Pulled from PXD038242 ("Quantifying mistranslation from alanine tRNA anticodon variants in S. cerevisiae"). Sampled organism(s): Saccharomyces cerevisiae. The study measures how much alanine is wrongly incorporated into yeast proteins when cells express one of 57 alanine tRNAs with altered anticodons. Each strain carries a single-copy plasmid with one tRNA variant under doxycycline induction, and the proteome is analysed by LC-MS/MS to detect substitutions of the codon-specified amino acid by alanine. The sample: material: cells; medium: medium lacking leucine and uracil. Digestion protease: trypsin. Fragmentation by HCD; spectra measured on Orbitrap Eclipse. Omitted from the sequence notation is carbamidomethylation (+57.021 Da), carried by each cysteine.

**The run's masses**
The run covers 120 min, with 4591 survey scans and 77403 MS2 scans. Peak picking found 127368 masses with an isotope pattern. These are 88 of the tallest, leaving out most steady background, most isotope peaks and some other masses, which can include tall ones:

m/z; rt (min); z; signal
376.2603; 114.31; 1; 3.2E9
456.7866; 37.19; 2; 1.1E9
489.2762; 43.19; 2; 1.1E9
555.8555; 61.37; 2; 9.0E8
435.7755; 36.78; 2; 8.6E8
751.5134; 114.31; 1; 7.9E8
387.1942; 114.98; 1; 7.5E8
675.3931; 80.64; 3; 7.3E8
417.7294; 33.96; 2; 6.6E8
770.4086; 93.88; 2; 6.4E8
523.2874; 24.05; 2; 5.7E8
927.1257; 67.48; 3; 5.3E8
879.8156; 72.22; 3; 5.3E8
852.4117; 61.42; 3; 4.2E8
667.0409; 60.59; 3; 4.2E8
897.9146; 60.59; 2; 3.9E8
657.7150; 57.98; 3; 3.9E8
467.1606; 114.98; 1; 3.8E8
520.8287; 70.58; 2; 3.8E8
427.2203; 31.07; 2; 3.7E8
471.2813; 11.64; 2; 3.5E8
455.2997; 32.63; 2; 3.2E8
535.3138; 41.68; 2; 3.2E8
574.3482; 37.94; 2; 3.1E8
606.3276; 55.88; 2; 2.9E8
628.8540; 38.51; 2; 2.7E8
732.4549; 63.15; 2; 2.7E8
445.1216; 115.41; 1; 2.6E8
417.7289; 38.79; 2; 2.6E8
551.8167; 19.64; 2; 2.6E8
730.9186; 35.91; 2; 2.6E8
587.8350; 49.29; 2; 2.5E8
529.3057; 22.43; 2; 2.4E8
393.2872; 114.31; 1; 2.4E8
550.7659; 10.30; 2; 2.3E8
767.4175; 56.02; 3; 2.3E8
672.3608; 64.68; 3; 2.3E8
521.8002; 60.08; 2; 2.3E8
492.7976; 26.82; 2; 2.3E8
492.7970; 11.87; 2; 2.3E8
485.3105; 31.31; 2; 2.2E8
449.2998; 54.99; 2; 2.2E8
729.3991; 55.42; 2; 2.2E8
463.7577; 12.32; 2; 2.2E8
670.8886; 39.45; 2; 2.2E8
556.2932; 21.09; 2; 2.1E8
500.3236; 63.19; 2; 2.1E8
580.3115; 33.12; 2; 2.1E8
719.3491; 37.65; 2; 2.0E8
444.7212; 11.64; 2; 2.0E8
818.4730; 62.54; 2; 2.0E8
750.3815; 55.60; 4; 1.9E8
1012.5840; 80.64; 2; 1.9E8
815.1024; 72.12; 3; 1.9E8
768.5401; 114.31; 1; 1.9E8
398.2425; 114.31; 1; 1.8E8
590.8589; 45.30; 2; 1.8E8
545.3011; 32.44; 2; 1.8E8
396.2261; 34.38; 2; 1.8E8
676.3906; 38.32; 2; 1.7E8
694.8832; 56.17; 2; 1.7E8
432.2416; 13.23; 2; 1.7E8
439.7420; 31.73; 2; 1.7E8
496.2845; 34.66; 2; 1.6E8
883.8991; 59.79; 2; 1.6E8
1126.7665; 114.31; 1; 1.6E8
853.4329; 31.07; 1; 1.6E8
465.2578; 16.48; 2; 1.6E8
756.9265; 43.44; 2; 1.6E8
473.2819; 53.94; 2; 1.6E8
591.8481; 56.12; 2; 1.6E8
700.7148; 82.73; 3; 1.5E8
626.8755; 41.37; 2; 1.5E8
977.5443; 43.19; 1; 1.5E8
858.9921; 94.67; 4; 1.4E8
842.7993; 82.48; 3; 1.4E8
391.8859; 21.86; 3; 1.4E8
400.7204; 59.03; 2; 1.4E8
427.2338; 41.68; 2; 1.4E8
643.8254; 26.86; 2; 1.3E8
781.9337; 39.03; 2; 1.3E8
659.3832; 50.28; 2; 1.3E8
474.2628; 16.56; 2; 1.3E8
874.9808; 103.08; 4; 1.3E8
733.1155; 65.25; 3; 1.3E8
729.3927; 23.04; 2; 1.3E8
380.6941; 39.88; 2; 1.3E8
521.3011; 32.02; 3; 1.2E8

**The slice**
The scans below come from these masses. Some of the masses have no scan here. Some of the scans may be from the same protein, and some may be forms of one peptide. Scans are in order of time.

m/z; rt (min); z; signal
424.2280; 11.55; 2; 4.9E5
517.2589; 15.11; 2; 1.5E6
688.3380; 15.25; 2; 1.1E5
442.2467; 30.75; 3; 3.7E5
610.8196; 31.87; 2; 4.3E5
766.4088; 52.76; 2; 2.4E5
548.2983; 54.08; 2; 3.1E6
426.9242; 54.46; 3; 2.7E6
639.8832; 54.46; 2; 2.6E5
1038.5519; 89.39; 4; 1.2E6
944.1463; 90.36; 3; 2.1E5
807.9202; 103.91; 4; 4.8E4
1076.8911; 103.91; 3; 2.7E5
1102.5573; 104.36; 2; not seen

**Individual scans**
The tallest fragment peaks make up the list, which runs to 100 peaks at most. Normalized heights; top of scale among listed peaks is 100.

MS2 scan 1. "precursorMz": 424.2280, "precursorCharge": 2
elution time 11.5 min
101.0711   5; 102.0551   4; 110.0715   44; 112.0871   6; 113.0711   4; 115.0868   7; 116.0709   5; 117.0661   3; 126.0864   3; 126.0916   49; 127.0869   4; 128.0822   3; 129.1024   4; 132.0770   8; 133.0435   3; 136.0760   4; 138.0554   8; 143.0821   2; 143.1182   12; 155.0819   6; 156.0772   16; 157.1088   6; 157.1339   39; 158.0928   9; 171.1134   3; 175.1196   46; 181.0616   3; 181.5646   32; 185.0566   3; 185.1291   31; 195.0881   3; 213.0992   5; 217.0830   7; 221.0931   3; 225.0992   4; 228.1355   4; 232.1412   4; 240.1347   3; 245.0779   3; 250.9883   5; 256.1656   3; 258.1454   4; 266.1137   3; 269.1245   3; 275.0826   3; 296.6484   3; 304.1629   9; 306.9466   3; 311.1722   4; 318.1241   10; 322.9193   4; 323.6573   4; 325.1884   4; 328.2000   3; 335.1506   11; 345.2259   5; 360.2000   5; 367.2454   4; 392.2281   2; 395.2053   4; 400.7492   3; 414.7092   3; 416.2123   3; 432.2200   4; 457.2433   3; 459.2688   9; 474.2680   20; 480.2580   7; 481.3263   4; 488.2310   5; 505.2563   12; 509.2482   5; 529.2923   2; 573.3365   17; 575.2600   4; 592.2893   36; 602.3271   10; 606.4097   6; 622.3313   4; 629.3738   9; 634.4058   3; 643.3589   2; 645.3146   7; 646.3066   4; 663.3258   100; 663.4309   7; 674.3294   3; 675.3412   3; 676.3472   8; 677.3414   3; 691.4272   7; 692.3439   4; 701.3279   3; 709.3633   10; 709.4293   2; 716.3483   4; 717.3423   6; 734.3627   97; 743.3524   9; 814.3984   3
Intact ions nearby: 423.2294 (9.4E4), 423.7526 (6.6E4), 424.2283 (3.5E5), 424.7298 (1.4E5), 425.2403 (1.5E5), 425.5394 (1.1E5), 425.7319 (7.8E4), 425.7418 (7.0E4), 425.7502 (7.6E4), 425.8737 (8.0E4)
Peak labels: Imm-R-NH3 112.0871 | internal AA-CO 115.0868 | Imm-K(ac)-NH3 126.0916 | Imm-C(cam) 133.0435 | internal AA 143.0821 | Imm-K(ac) 143.1182 | y1-H2O+ 157.1088 | a2+ 157.1339 | y1-NH3+ 158.0928 | y1+ 175.1196 | b2+ 185.1291 | internal SK[+42.0106]-H2O 240.1347 | b3+ 256.1656 | internal SK[+42.0106] 258.1454 | y4++ 296.6484 | y2-NH3+ 318.1241 | y5-NH3++ 323.6573 | b4-H2O+ 325.1884 | y2+ 335.1506 | y3-NH3+ 488.2310 | y3+ 505.2563 | y4-NH3+ 575.2600 | y4+ 592.2893 | y5-H2O+ 645.3146 | y5+ 663.3258 | y6-H2O+ 716.3483 | y6-NH3+ 717.3423 | y6+ 734.3627
Proposed peptides:
* IAASK[+42.0106]CR (almost certain, 99%)

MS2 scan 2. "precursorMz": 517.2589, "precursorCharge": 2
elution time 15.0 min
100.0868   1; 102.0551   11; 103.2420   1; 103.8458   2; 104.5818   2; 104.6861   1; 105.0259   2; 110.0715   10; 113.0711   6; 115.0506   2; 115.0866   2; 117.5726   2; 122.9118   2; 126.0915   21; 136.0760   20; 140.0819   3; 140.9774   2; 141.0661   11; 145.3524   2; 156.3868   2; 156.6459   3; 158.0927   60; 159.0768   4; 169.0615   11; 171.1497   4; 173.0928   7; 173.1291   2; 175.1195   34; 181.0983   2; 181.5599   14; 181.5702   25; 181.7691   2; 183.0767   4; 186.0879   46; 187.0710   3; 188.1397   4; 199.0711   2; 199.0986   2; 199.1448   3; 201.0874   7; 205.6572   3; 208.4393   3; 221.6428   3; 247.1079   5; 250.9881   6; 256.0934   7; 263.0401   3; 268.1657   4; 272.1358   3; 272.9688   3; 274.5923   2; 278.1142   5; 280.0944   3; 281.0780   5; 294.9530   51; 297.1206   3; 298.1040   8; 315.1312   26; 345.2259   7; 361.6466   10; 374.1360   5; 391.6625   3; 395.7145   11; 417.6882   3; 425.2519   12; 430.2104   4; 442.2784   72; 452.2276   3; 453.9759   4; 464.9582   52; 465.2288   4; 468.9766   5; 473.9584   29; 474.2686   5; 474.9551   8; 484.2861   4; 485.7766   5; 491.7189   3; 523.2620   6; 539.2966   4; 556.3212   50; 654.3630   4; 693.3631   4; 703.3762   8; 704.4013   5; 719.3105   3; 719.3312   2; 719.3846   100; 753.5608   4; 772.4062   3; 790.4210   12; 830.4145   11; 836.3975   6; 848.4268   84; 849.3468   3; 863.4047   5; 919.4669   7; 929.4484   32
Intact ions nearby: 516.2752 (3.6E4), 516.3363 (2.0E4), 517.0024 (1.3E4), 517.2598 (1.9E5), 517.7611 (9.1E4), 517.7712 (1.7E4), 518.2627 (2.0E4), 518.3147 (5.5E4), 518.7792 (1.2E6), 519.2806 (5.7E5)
Peak labels: Imm-E 102.0551 | Imm-K(ac)-NH3 126.0915 | Imm-Y 136.0760 | a2+ 158.0927 | b2-NH3+ 169.0615 | internal AE-CO 173.0928 | y1+ 175.1195 | internal AE-H2O 183.0767 | b2+ 186.0879 | internal AE 201.0874 | internal PK[+42.0106] 268.1657 | internal YN 278.1142 | b3-H2O+ 297.1206 | b3-NH3+ 298.1040 | b3+ 315.1312 | y2+ 345.2259 | y3-NH3+ 425.2519 | y3+ 442.2784 | y4-NH3+ 539.2966 | y4+ 556.3212 | y5+ 719.3846 | y6-H2O+ 830.4145 | y6+ 848.4268 | y7+ 919.4669
Proposed peptides:
* NAEYNPK[+42.0106]R (almost certain, 99%)

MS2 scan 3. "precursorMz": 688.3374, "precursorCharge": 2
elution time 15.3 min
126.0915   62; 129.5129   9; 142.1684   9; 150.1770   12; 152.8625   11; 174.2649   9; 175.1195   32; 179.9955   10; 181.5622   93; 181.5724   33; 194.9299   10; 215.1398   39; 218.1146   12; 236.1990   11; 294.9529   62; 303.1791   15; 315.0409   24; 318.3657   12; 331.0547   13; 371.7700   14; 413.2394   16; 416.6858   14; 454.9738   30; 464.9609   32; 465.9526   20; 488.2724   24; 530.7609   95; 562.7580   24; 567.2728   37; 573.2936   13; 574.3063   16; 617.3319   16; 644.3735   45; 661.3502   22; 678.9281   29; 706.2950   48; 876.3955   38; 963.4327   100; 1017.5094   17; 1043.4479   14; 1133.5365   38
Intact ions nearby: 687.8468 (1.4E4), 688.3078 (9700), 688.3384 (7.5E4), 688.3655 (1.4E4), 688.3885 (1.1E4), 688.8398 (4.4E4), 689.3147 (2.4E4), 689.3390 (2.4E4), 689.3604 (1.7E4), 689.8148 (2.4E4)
Peak labels: Imm-K(ac)-NH3 126.0915 | y1+ 175.1195 | a2+ 215.1398 | y2+ 303.1791 | b3+ 413.2394 | y8++ 567.2728 | y5+ 706.2950 | y6+ 876.3955 | y7+ 963.4327 | y8+ 1133.5365
Proposed peptides:
* LEK[+42.0106]SK[+42.0106]NECQR (highly likely, 90%)

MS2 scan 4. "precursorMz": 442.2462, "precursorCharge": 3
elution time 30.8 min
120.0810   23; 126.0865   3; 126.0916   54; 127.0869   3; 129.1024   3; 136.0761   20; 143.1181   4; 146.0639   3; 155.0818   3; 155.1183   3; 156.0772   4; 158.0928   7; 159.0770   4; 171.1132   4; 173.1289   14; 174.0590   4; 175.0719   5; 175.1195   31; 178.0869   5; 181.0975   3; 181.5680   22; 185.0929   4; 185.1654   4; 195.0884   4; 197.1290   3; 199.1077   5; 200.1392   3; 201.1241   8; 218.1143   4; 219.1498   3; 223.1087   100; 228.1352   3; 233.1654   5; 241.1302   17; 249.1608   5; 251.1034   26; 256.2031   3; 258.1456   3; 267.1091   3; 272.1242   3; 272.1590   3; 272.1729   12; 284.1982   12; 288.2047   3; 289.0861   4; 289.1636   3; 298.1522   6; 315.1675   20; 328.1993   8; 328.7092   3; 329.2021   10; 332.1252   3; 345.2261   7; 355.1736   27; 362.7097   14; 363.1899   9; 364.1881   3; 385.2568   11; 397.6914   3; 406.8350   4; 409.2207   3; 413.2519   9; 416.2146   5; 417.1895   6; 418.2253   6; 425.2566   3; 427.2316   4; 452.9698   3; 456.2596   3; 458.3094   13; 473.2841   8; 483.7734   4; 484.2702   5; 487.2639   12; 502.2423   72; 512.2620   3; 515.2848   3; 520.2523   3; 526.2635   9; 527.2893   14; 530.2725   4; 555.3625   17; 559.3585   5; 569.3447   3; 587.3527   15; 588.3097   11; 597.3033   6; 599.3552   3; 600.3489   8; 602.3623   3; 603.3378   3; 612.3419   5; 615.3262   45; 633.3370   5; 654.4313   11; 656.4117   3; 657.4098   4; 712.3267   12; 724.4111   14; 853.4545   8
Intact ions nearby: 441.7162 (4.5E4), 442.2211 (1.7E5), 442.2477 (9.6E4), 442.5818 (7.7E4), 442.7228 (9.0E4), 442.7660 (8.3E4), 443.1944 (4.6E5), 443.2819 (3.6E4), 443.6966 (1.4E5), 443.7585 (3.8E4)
Peak labels: Imm-K(ac)-NH3 126.0916 | Imm-K(ac) 143.1181 | y1-NH3+ 158.0928 | y1+ 175.1195 | b2+ 272.1590 | y2-NH3+ 328.1993 | y2+ 345.2261 | y5++ 362.7097 | y6-H2O++ 418.2253 | y6++ 427.2316 | y3+ 458.3094 | y7++ 483.7734 | y8++ 527.2893 | y4-H2O+ 569.3447 | y4+ 587.3527 | y9-H2O++ 603.3378 | y9++ 612.3419 | y5+ 724.4111 | y6+ 853.4545
Proposed peptides:
* TK[+42.0106]SLEHELK[+42.0106]R (highly likely, 90%)

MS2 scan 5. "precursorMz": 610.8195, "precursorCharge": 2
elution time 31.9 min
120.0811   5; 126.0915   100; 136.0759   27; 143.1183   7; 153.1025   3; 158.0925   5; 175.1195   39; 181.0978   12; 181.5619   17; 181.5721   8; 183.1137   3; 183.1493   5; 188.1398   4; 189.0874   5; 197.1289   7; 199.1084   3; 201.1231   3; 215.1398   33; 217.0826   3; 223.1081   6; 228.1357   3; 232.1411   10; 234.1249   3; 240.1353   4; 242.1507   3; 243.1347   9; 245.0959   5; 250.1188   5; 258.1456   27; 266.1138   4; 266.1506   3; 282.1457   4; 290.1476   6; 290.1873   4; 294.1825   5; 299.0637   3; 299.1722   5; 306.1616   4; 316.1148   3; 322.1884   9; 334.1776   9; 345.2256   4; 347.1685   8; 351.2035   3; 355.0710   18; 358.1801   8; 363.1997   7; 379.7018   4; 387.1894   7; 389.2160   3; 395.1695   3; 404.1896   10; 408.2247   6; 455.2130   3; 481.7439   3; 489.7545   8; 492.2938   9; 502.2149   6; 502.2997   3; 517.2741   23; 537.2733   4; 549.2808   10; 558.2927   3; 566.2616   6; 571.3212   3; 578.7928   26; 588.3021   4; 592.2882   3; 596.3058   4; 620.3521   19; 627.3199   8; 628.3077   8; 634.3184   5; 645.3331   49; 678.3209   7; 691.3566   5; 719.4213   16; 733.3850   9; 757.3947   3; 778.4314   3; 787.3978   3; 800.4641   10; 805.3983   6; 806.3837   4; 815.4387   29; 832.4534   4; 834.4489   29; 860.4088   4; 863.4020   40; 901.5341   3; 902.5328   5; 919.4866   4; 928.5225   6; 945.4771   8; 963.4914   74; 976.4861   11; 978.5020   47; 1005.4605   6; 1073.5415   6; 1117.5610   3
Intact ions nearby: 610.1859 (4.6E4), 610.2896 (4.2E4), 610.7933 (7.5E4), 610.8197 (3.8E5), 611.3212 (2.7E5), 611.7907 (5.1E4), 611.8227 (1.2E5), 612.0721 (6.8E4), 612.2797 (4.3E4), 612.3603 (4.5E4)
Peak labels: Imm-K(ac)-NH3 126.0915 | Imm-Y 136.0759 | Imm-K(ac) 143.1183 | y1-NH3+ 158.0925 | y1+ 175.1195 | a2+ 215.1398 | b2+ 243.1347 | y2+ 290.1476 | y3+ 404.1896 | y6++ 408.2247 | y7++ 489.7545 | y4+ 517.2741 | b4-H2O+ 558.2927 | y5-H2O+ 627.3199 | y5-NH3+ 628.3077 | y5+ 645.3331 | y6+ 815.4387 | y7+ 978.5020
Proposed peptides:
* EIYK[+42.0106]QLNDR (almost certain, 98%)

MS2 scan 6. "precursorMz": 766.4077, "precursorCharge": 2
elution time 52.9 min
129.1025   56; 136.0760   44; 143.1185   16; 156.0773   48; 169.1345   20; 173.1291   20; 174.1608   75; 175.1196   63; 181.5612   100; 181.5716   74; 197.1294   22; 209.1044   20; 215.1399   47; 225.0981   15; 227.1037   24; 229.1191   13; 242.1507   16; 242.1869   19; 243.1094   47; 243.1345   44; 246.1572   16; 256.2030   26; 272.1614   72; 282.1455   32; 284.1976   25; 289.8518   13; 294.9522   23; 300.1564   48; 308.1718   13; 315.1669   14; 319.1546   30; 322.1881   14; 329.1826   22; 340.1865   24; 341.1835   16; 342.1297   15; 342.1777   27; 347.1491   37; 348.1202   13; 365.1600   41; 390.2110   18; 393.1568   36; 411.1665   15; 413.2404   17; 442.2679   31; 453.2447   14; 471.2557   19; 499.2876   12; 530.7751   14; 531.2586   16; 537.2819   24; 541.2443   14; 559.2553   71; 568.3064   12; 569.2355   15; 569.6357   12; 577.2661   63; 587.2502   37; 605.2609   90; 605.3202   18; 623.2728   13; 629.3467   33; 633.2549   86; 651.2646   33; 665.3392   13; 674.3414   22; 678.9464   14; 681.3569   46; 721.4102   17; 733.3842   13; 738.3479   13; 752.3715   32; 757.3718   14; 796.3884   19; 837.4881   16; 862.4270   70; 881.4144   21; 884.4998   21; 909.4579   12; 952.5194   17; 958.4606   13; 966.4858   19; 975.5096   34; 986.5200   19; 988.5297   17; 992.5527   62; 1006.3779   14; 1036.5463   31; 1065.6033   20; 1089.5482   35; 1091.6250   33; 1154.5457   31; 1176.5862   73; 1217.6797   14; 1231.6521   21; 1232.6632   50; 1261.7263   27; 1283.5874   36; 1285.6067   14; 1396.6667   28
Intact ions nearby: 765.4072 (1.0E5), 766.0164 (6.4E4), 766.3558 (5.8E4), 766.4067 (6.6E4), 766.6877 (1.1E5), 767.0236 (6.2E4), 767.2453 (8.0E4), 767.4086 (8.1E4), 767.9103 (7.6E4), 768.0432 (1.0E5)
Peak labels: y1+ 175.1196 | a2+ 215.1399 | b2+ 243.1345 | y5+ 605.3202 | y6+ 733.3842 | y7+ 862.4270 | b8-H2O+ 909.4579 | y8+ 975.5096 | y9+ 1089.5482 | y10+ 1176.5862
Proposed peptides:
* ELISNIEQTESLR (highly likely, 90%)

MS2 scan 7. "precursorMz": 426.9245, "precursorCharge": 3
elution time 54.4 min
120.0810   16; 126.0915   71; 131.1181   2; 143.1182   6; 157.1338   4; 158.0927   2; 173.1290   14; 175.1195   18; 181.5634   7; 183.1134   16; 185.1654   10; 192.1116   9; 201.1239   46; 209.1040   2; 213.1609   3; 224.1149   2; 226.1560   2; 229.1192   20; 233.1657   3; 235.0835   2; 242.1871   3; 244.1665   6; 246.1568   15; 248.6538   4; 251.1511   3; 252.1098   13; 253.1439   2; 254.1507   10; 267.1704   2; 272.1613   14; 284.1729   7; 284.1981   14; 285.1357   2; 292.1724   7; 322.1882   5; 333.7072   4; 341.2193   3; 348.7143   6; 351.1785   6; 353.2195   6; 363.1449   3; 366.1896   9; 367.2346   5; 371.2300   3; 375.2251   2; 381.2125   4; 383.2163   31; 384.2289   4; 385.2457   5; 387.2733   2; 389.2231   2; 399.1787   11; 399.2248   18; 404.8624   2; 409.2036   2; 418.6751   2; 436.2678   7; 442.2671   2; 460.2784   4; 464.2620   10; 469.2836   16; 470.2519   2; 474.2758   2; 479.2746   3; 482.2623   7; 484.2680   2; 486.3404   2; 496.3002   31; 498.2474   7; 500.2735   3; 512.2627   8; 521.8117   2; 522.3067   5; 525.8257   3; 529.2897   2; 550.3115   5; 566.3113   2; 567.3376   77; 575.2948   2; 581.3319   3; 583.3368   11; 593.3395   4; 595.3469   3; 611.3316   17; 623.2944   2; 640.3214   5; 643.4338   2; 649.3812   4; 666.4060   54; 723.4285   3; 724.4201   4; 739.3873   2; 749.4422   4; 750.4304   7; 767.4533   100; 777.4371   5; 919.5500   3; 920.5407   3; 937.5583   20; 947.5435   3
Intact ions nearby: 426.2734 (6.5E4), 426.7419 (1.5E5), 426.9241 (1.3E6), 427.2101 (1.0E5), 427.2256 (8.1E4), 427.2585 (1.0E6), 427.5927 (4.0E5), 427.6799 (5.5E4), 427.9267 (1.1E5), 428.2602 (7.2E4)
Peak labels: Imm-K(ac)-NH3 126.0915 | Imm-K(ac) 143.1182 | y1-NH3+ 158.0927 | y1+ 175.1195 | y3++ 192.1116 | a2+ 201.1239 | internal HA 209.1040 | b2+ 229.1192 | internal K[+42.0106]T-CO 244.1665 | y2+ 246.1568 | y4++ 248.6538 | internal LH 251.1511 | internal K[+42.0106]T-H2O 254.1507 | internal K[+42.0106]T 272.1613 | y5++ 284.1729 | internal LK[+42.0106] 284.1981 | internal ALH 322.1882 | y6++ 333.7072 | internal K[+42.0106]TV-H2O 353.2195 | y3-NH3+ 366.1896 | internal LK[+42.0106]T-H2O 367.2346 | internal K[+42.0106]TV 371.2300 | y7-H2O++ 375.2251 | y3+ 383.2163 | y7++ 384.2289 | internal LK[+42.0106]T 385.2457 | internal DLK[+42.0106] 399.2248 | internal K[+42.0106]TVA 442.2671 | y8-H2O++ 460.2784 | y8++ 469.2836 | y4-NH3+ 479.2746 | y4+ 496.3002 | internal DLK[+42.0106]T 500.2735 | y9++ 525.8257 | y5-NH3+ 550.3115 | y5+ 567.3376 | y10++ 583.3368 | b5-H2O+ 595.3469 | y6-NH3+ 649.3812 | y6+ 666.4060 | y7-H2O+ 749.4422 | y7-NH3+ 750.4304 | y7+ 767.4533 | y8-H2O+ 919.5500 | y8-NH3+ 920.5407 | y8+ 937.5583
Proposed peptides:
* LDLK[+42.0106]TVALHAR (almost certain, 99%)

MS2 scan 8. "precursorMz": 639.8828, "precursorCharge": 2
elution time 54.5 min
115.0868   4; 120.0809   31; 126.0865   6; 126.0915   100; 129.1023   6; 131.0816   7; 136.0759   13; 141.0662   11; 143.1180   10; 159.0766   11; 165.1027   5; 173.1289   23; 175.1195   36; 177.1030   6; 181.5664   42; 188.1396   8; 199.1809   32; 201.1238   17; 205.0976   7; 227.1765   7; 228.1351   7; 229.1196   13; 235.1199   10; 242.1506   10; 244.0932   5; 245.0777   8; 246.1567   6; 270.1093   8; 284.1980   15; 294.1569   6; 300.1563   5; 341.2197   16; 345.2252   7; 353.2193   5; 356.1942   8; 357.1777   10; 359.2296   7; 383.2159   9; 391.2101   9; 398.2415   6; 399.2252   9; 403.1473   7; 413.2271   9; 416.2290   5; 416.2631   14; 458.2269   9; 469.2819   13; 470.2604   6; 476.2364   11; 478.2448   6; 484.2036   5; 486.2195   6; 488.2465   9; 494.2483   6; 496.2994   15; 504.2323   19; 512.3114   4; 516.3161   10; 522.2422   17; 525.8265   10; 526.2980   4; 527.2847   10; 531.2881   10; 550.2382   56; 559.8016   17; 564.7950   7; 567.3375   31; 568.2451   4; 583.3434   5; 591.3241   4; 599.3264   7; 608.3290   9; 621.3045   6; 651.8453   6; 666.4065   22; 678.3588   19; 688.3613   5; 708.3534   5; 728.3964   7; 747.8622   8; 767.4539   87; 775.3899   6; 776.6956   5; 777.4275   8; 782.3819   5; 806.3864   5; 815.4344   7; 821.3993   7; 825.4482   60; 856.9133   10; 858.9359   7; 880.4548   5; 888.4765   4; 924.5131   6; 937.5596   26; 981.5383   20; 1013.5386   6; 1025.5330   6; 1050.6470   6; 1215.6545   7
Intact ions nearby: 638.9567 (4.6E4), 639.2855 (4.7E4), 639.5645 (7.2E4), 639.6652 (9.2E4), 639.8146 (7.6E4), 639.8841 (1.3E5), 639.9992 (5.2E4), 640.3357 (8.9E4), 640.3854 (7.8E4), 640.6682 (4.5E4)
Same neutral mass as scan 7, in a different charge state and at about the same time. Recurring here: that scan's y4+, y5+, y6+, y7+, y8+, y8++, y9++ and y10++.
Peak labels: Imm-K(ac)-NH3 126.0915 | Imm-K(ac) 143.1180 | y1+ 175.1195 | a2+ 201.1238 | b2+ 229.1196 | y2+ 246.1567 | internal VAL 284.1980 | y3+ 383.2159 | internal DLK[+42.0106] 399.2252 | y8++ 469.2819 | y4+ 496.2994 | b4+ 512.3114 | y9++ 525.8265 | y5+ 567.3375 | y10++ 583.3434 | y6+ 666.4065 | y7+ 767.4539 | y8+ 937.5596 | y9+ 1050.6470
Proposed peptides:
* LDLK[+42.0106]TVALHAR (almost certain, 99%)

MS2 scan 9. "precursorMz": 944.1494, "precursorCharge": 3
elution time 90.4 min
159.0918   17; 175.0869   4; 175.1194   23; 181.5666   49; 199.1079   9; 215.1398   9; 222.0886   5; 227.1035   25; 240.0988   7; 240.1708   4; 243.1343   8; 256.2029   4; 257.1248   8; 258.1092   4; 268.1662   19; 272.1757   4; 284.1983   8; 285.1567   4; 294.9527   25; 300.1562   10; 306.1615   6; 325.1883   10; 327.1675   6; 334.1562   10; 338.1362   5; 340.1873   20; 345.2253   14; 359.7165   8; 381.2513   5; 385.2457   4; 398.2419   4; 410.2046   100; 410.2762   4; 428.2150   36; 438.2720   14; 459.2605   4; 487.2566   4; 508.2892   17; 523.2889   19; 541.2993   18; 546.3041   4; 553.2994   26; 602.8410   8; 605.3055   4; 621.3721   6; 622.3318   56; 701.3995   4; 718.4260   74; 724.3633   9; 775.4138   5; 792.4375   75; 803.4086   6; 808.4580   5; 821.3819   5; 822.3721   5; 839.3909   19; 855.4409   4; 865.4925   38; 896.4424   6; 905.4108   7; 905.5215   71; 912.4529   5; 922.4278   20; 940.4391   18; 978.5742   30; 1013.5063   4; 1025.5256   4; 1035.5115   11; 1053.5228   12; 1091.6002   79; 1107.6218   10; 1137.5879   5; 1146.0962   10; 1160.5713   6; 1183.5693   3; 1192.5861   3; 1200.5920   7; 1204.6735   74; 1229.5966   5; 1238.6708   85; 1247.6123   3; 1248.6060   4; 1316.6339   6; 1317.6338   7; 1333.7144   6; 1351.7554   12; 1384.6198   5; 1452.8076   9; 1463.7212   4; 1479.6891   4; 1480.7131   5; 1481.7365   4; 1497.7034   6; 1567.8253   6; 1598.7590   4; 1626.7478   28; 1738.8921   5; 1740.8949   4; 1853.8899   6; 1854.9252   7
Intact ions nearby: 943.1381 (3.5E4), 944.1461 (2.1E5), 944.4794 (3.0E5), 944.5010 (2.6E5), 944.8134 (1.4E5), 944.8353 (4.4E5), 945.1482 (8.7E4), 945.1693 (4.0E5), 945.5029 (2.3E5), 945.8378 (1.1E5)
Peak labels: y1+ 175.1194 | a2+ 215.1398 | b2+ 243.1343 | internal PGL 268.1662 | internal GLI 284.1983 | b3+ 300.1562 | internal SSY 338.1362 | internal PEL 340.1873 | y6++ 359.7165 | internal PGLI 381.2513 | internal PELF 487.2566 | y10++ 602.8410 | y5+ 621.3721 | y6-NH3+ 701.3995 | y6+ 718.4260 | b8+ 855.4409 | y7+ 865.4925 | b9+ 912.4529 | y8+ 978.5742 | b10+ 1013.5063 | y9+ 1107.6218 | b11+ 1160.5713 | y21-H2O++ 1200.5920 | y10+ 1204.6735 | b12-H2O+ 1229.5966 | b12+ 1247.6123 | b12+ isotope 1248.6060 | b13-H2O+ 1316.6339 | b13-H2O+ isotope 1317.6338 | y11+ 1333.7144 | b14-H2O+ 1479.6891 | b14+ 1497.7034 | a15+ 1598.7590 | b15+ 1626.7478
Proposed peptides:
* LEGLAFSHGTFSSYEPELFPGLIYR (almost certain, 98%)

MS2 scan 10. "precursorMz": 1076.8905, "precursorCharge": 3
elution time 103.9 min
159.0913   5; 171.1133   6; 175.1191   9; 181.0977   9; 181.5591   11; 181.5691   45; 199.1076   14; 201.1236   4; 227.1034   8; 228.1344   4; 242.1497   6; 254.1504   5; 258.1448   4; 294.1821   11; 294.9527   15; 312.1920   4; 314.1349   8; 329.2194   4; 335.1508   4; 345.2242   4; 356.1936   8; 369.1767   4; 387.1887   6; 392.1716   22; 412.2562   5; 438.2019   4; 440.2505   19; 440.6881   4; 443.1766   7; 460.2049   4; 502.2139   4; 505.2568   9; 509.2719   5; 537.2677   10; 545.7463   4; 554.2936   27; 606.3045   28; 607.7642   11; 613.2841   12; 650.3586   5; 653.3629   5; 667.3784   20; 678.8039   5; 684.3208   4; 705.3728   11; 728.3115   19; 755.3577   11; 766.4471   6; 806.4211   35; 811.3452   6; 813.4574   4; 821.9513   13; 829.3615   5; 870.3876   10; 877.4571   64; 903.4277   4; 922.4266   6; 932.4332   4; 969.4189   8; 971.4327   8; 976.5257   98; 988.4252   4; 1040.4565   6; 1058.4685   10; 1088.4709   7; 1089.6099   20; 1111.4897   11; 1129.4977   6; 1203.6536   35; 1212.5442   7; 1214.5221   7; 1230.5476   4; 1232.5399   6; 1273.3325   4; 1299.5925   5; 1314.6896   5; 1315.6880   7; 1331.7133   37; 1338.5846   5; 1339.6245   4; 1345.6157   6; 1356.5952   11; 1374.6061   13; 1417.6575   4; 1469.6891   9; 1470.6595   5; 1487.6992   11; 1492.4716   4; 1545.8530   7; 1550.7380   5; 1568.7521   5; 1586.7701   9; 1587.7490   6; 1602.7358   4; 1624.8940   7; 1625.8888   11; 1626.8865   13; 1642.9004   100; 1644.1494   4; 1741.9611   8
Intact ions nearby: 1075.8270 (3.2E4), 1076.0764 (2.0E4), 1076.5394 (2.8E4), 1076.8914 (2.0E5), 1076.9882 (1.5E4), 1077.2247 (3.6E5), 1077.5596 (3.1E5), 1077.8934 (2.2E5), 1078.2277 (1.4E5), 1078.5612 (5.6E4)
Peak labels: internal GI 171.1133 | y1+ 175.1191 | internal PT-H2O 181.0977 | internal PT 199.1076 | internal TV 201.1236 | internal PE 227.1034 | internal NI 228.1344 | internal LQ 242.1497 | internal SGI 258.1448 | internal PTL-H2O 294.1821 | internal PTL 312.1920 | internal PES 314.1349 | y2+ 335.1508 | internal LQN 356.1936 | b4+ 369.1767 | internal SEK[+42.0106] 387.1887 | y3+ 392.1716 | b5-H2O+ 438.2019 | internal PTLQ 440.2505 | internal PESE 443.1766 | internal SEK[+42.0106]D 502.2139 | y4+ 505.2568 | internal PTLQN 554.2936 | y5+ 606.3045 | internal PESEK[+42.0106] 613.2841 | internal PTLQNI 667.3784 | b14-H2O++ 678.8039 | y6+ 705.3728 | internal PESEK[+42.0106]D 728.3115 | b7+ 755.3577 | y7+ 806.4211 | y15++ 821.9513 | b8+ 870.3876 | y8+ 877.4571 | b9+ 971.4327 | y9+ 976.5257 | b10-H2O+ 1040.4565 | b10+ 1058.4685 | y10+ 1089.6099 | b11-H2O+ 1111.4897 | b11+ 1129.4977 | y11+ 1203.6536 | b12-H2O+ 1212.5442 | b12+ 1230.5476 | y12-NH3+ 1314.6896 | y12-NH3+ isotope 1315.6880 | y12+ 1331.7133 | b14-H2O+ 1356.5952 | b14+ 1374.6061 | b15-H2O+ 1469.6891 | b15-NH3+ 1470.6595 | b15+ 1487.6992 | y14+ 1545.8530 | b16-H2O+ 1568.7521 | b16+ 1586.7701 | y15-H2O+ 1624.8940 | y15-H2O+ isotope 1625.8888 | y15-H2O+ 2nd isotope 1626.8865 | y15+ 1642.9004 | y16+ 1741.9611
Proposed peptides:
* AAPESEK[+42.0106]DTSATSGIVPTLQNIVATVTLGCR (almost certain, 99%)

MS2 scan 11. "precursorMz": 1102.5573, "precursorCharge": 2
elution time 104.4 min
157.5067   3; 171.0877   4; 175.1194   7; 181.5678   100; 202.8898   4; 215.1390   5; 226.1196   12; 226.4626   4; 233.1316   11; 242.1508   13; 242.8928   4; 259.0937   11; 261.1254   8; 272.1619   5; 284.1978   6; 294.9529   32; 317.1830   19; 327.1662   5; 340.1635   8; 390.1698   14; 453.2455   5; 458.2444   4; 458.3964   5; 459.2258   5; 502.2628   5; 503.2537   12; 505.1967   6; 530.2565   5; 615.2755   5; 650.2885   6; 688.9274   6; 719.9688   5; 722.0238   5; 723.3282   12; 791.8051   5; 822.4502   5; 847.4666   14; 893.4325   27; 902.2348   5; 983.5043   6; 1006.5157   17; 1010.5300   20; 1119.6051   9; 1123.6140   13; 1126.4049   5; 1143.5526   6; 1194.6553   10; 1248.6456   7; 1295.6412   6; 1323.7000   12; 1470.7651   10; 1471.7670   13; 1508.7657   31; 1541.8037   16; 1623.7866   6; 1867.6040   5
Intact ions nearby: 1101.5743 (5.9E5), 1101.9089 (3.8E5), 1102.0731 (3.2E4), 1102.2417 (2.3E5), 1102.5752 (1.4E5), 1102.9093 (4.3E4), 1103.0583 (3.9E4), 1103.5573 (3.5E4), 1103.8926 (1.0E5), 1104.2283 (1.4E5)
Peak labels: y1+ 175.1194 | b2+ 259.0937 | y7+ 847.4666 | y8+ 1010.5300 | y9+ 1123.6140 | y10+ 1194.6553 | y11+ 1323.7000 | y12+ 1470.7651 | y12+ isotope 1471.7670 | y13+ 1541.8037
Proposed peptides:
* EEIYQAFEAIYPVLSEFR (almost certain, 99%)

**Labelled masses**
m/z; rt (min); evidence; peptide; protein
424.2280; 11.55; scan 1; IAASK[+42.0106]CR; CST6 (or a close relative)
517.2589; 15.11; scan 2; NAEYNPK[+42.0106]R; SPT15
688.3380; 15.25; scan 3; LEK[+42.0106]SK[+42.0106]NECQR; MLP2
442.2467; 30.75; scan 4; TK[+42.0106]SLEHELK[+42.0106]R; MLP2
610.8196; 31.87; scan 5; EIYK[+42.0106]QLNDR; MLP2
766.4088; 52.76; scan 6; ELISNIEQTESLR; MLP2
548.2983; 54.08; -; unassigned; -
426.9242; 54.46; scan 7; LDLK[+42.0106]TVALHAR; SPT15
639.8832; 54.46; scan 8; LDLK[+42.0106]TVALHAR; SPT15
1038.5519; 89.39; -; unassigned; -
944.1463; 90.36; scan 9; LEGLAFSHGTFSSYEPELFPGLIYR; SPT15
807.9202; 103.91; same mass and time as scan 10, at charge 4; AAPESEK[+42.0106]DTSATSGIVPTLQNIVATVTLGCR; SPT15
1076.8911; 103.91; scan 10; AAPESEK[+42.0106]DTSATSGIVPTLQNIVATVTLGCR; SPT15
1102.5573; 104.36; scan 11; EEIYQAFEAIYPVLSEFR; SPT15

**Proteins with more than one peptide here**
- Scans 2, 7, 8, 9, 10 and 11: 5 peptides of TATA-box-binding protein (SPT15, P13393). These scans cover residues 49-98, 172-196 and 221-238 of its 240 residues.
- Scans 3, 4, 5 and 6: 4 peptides of Protein MLP2 (MLP2, P40457). These scans cover residues 326-335, 409-418, 1063-1075 and 1196-1204 of its 1679 residues.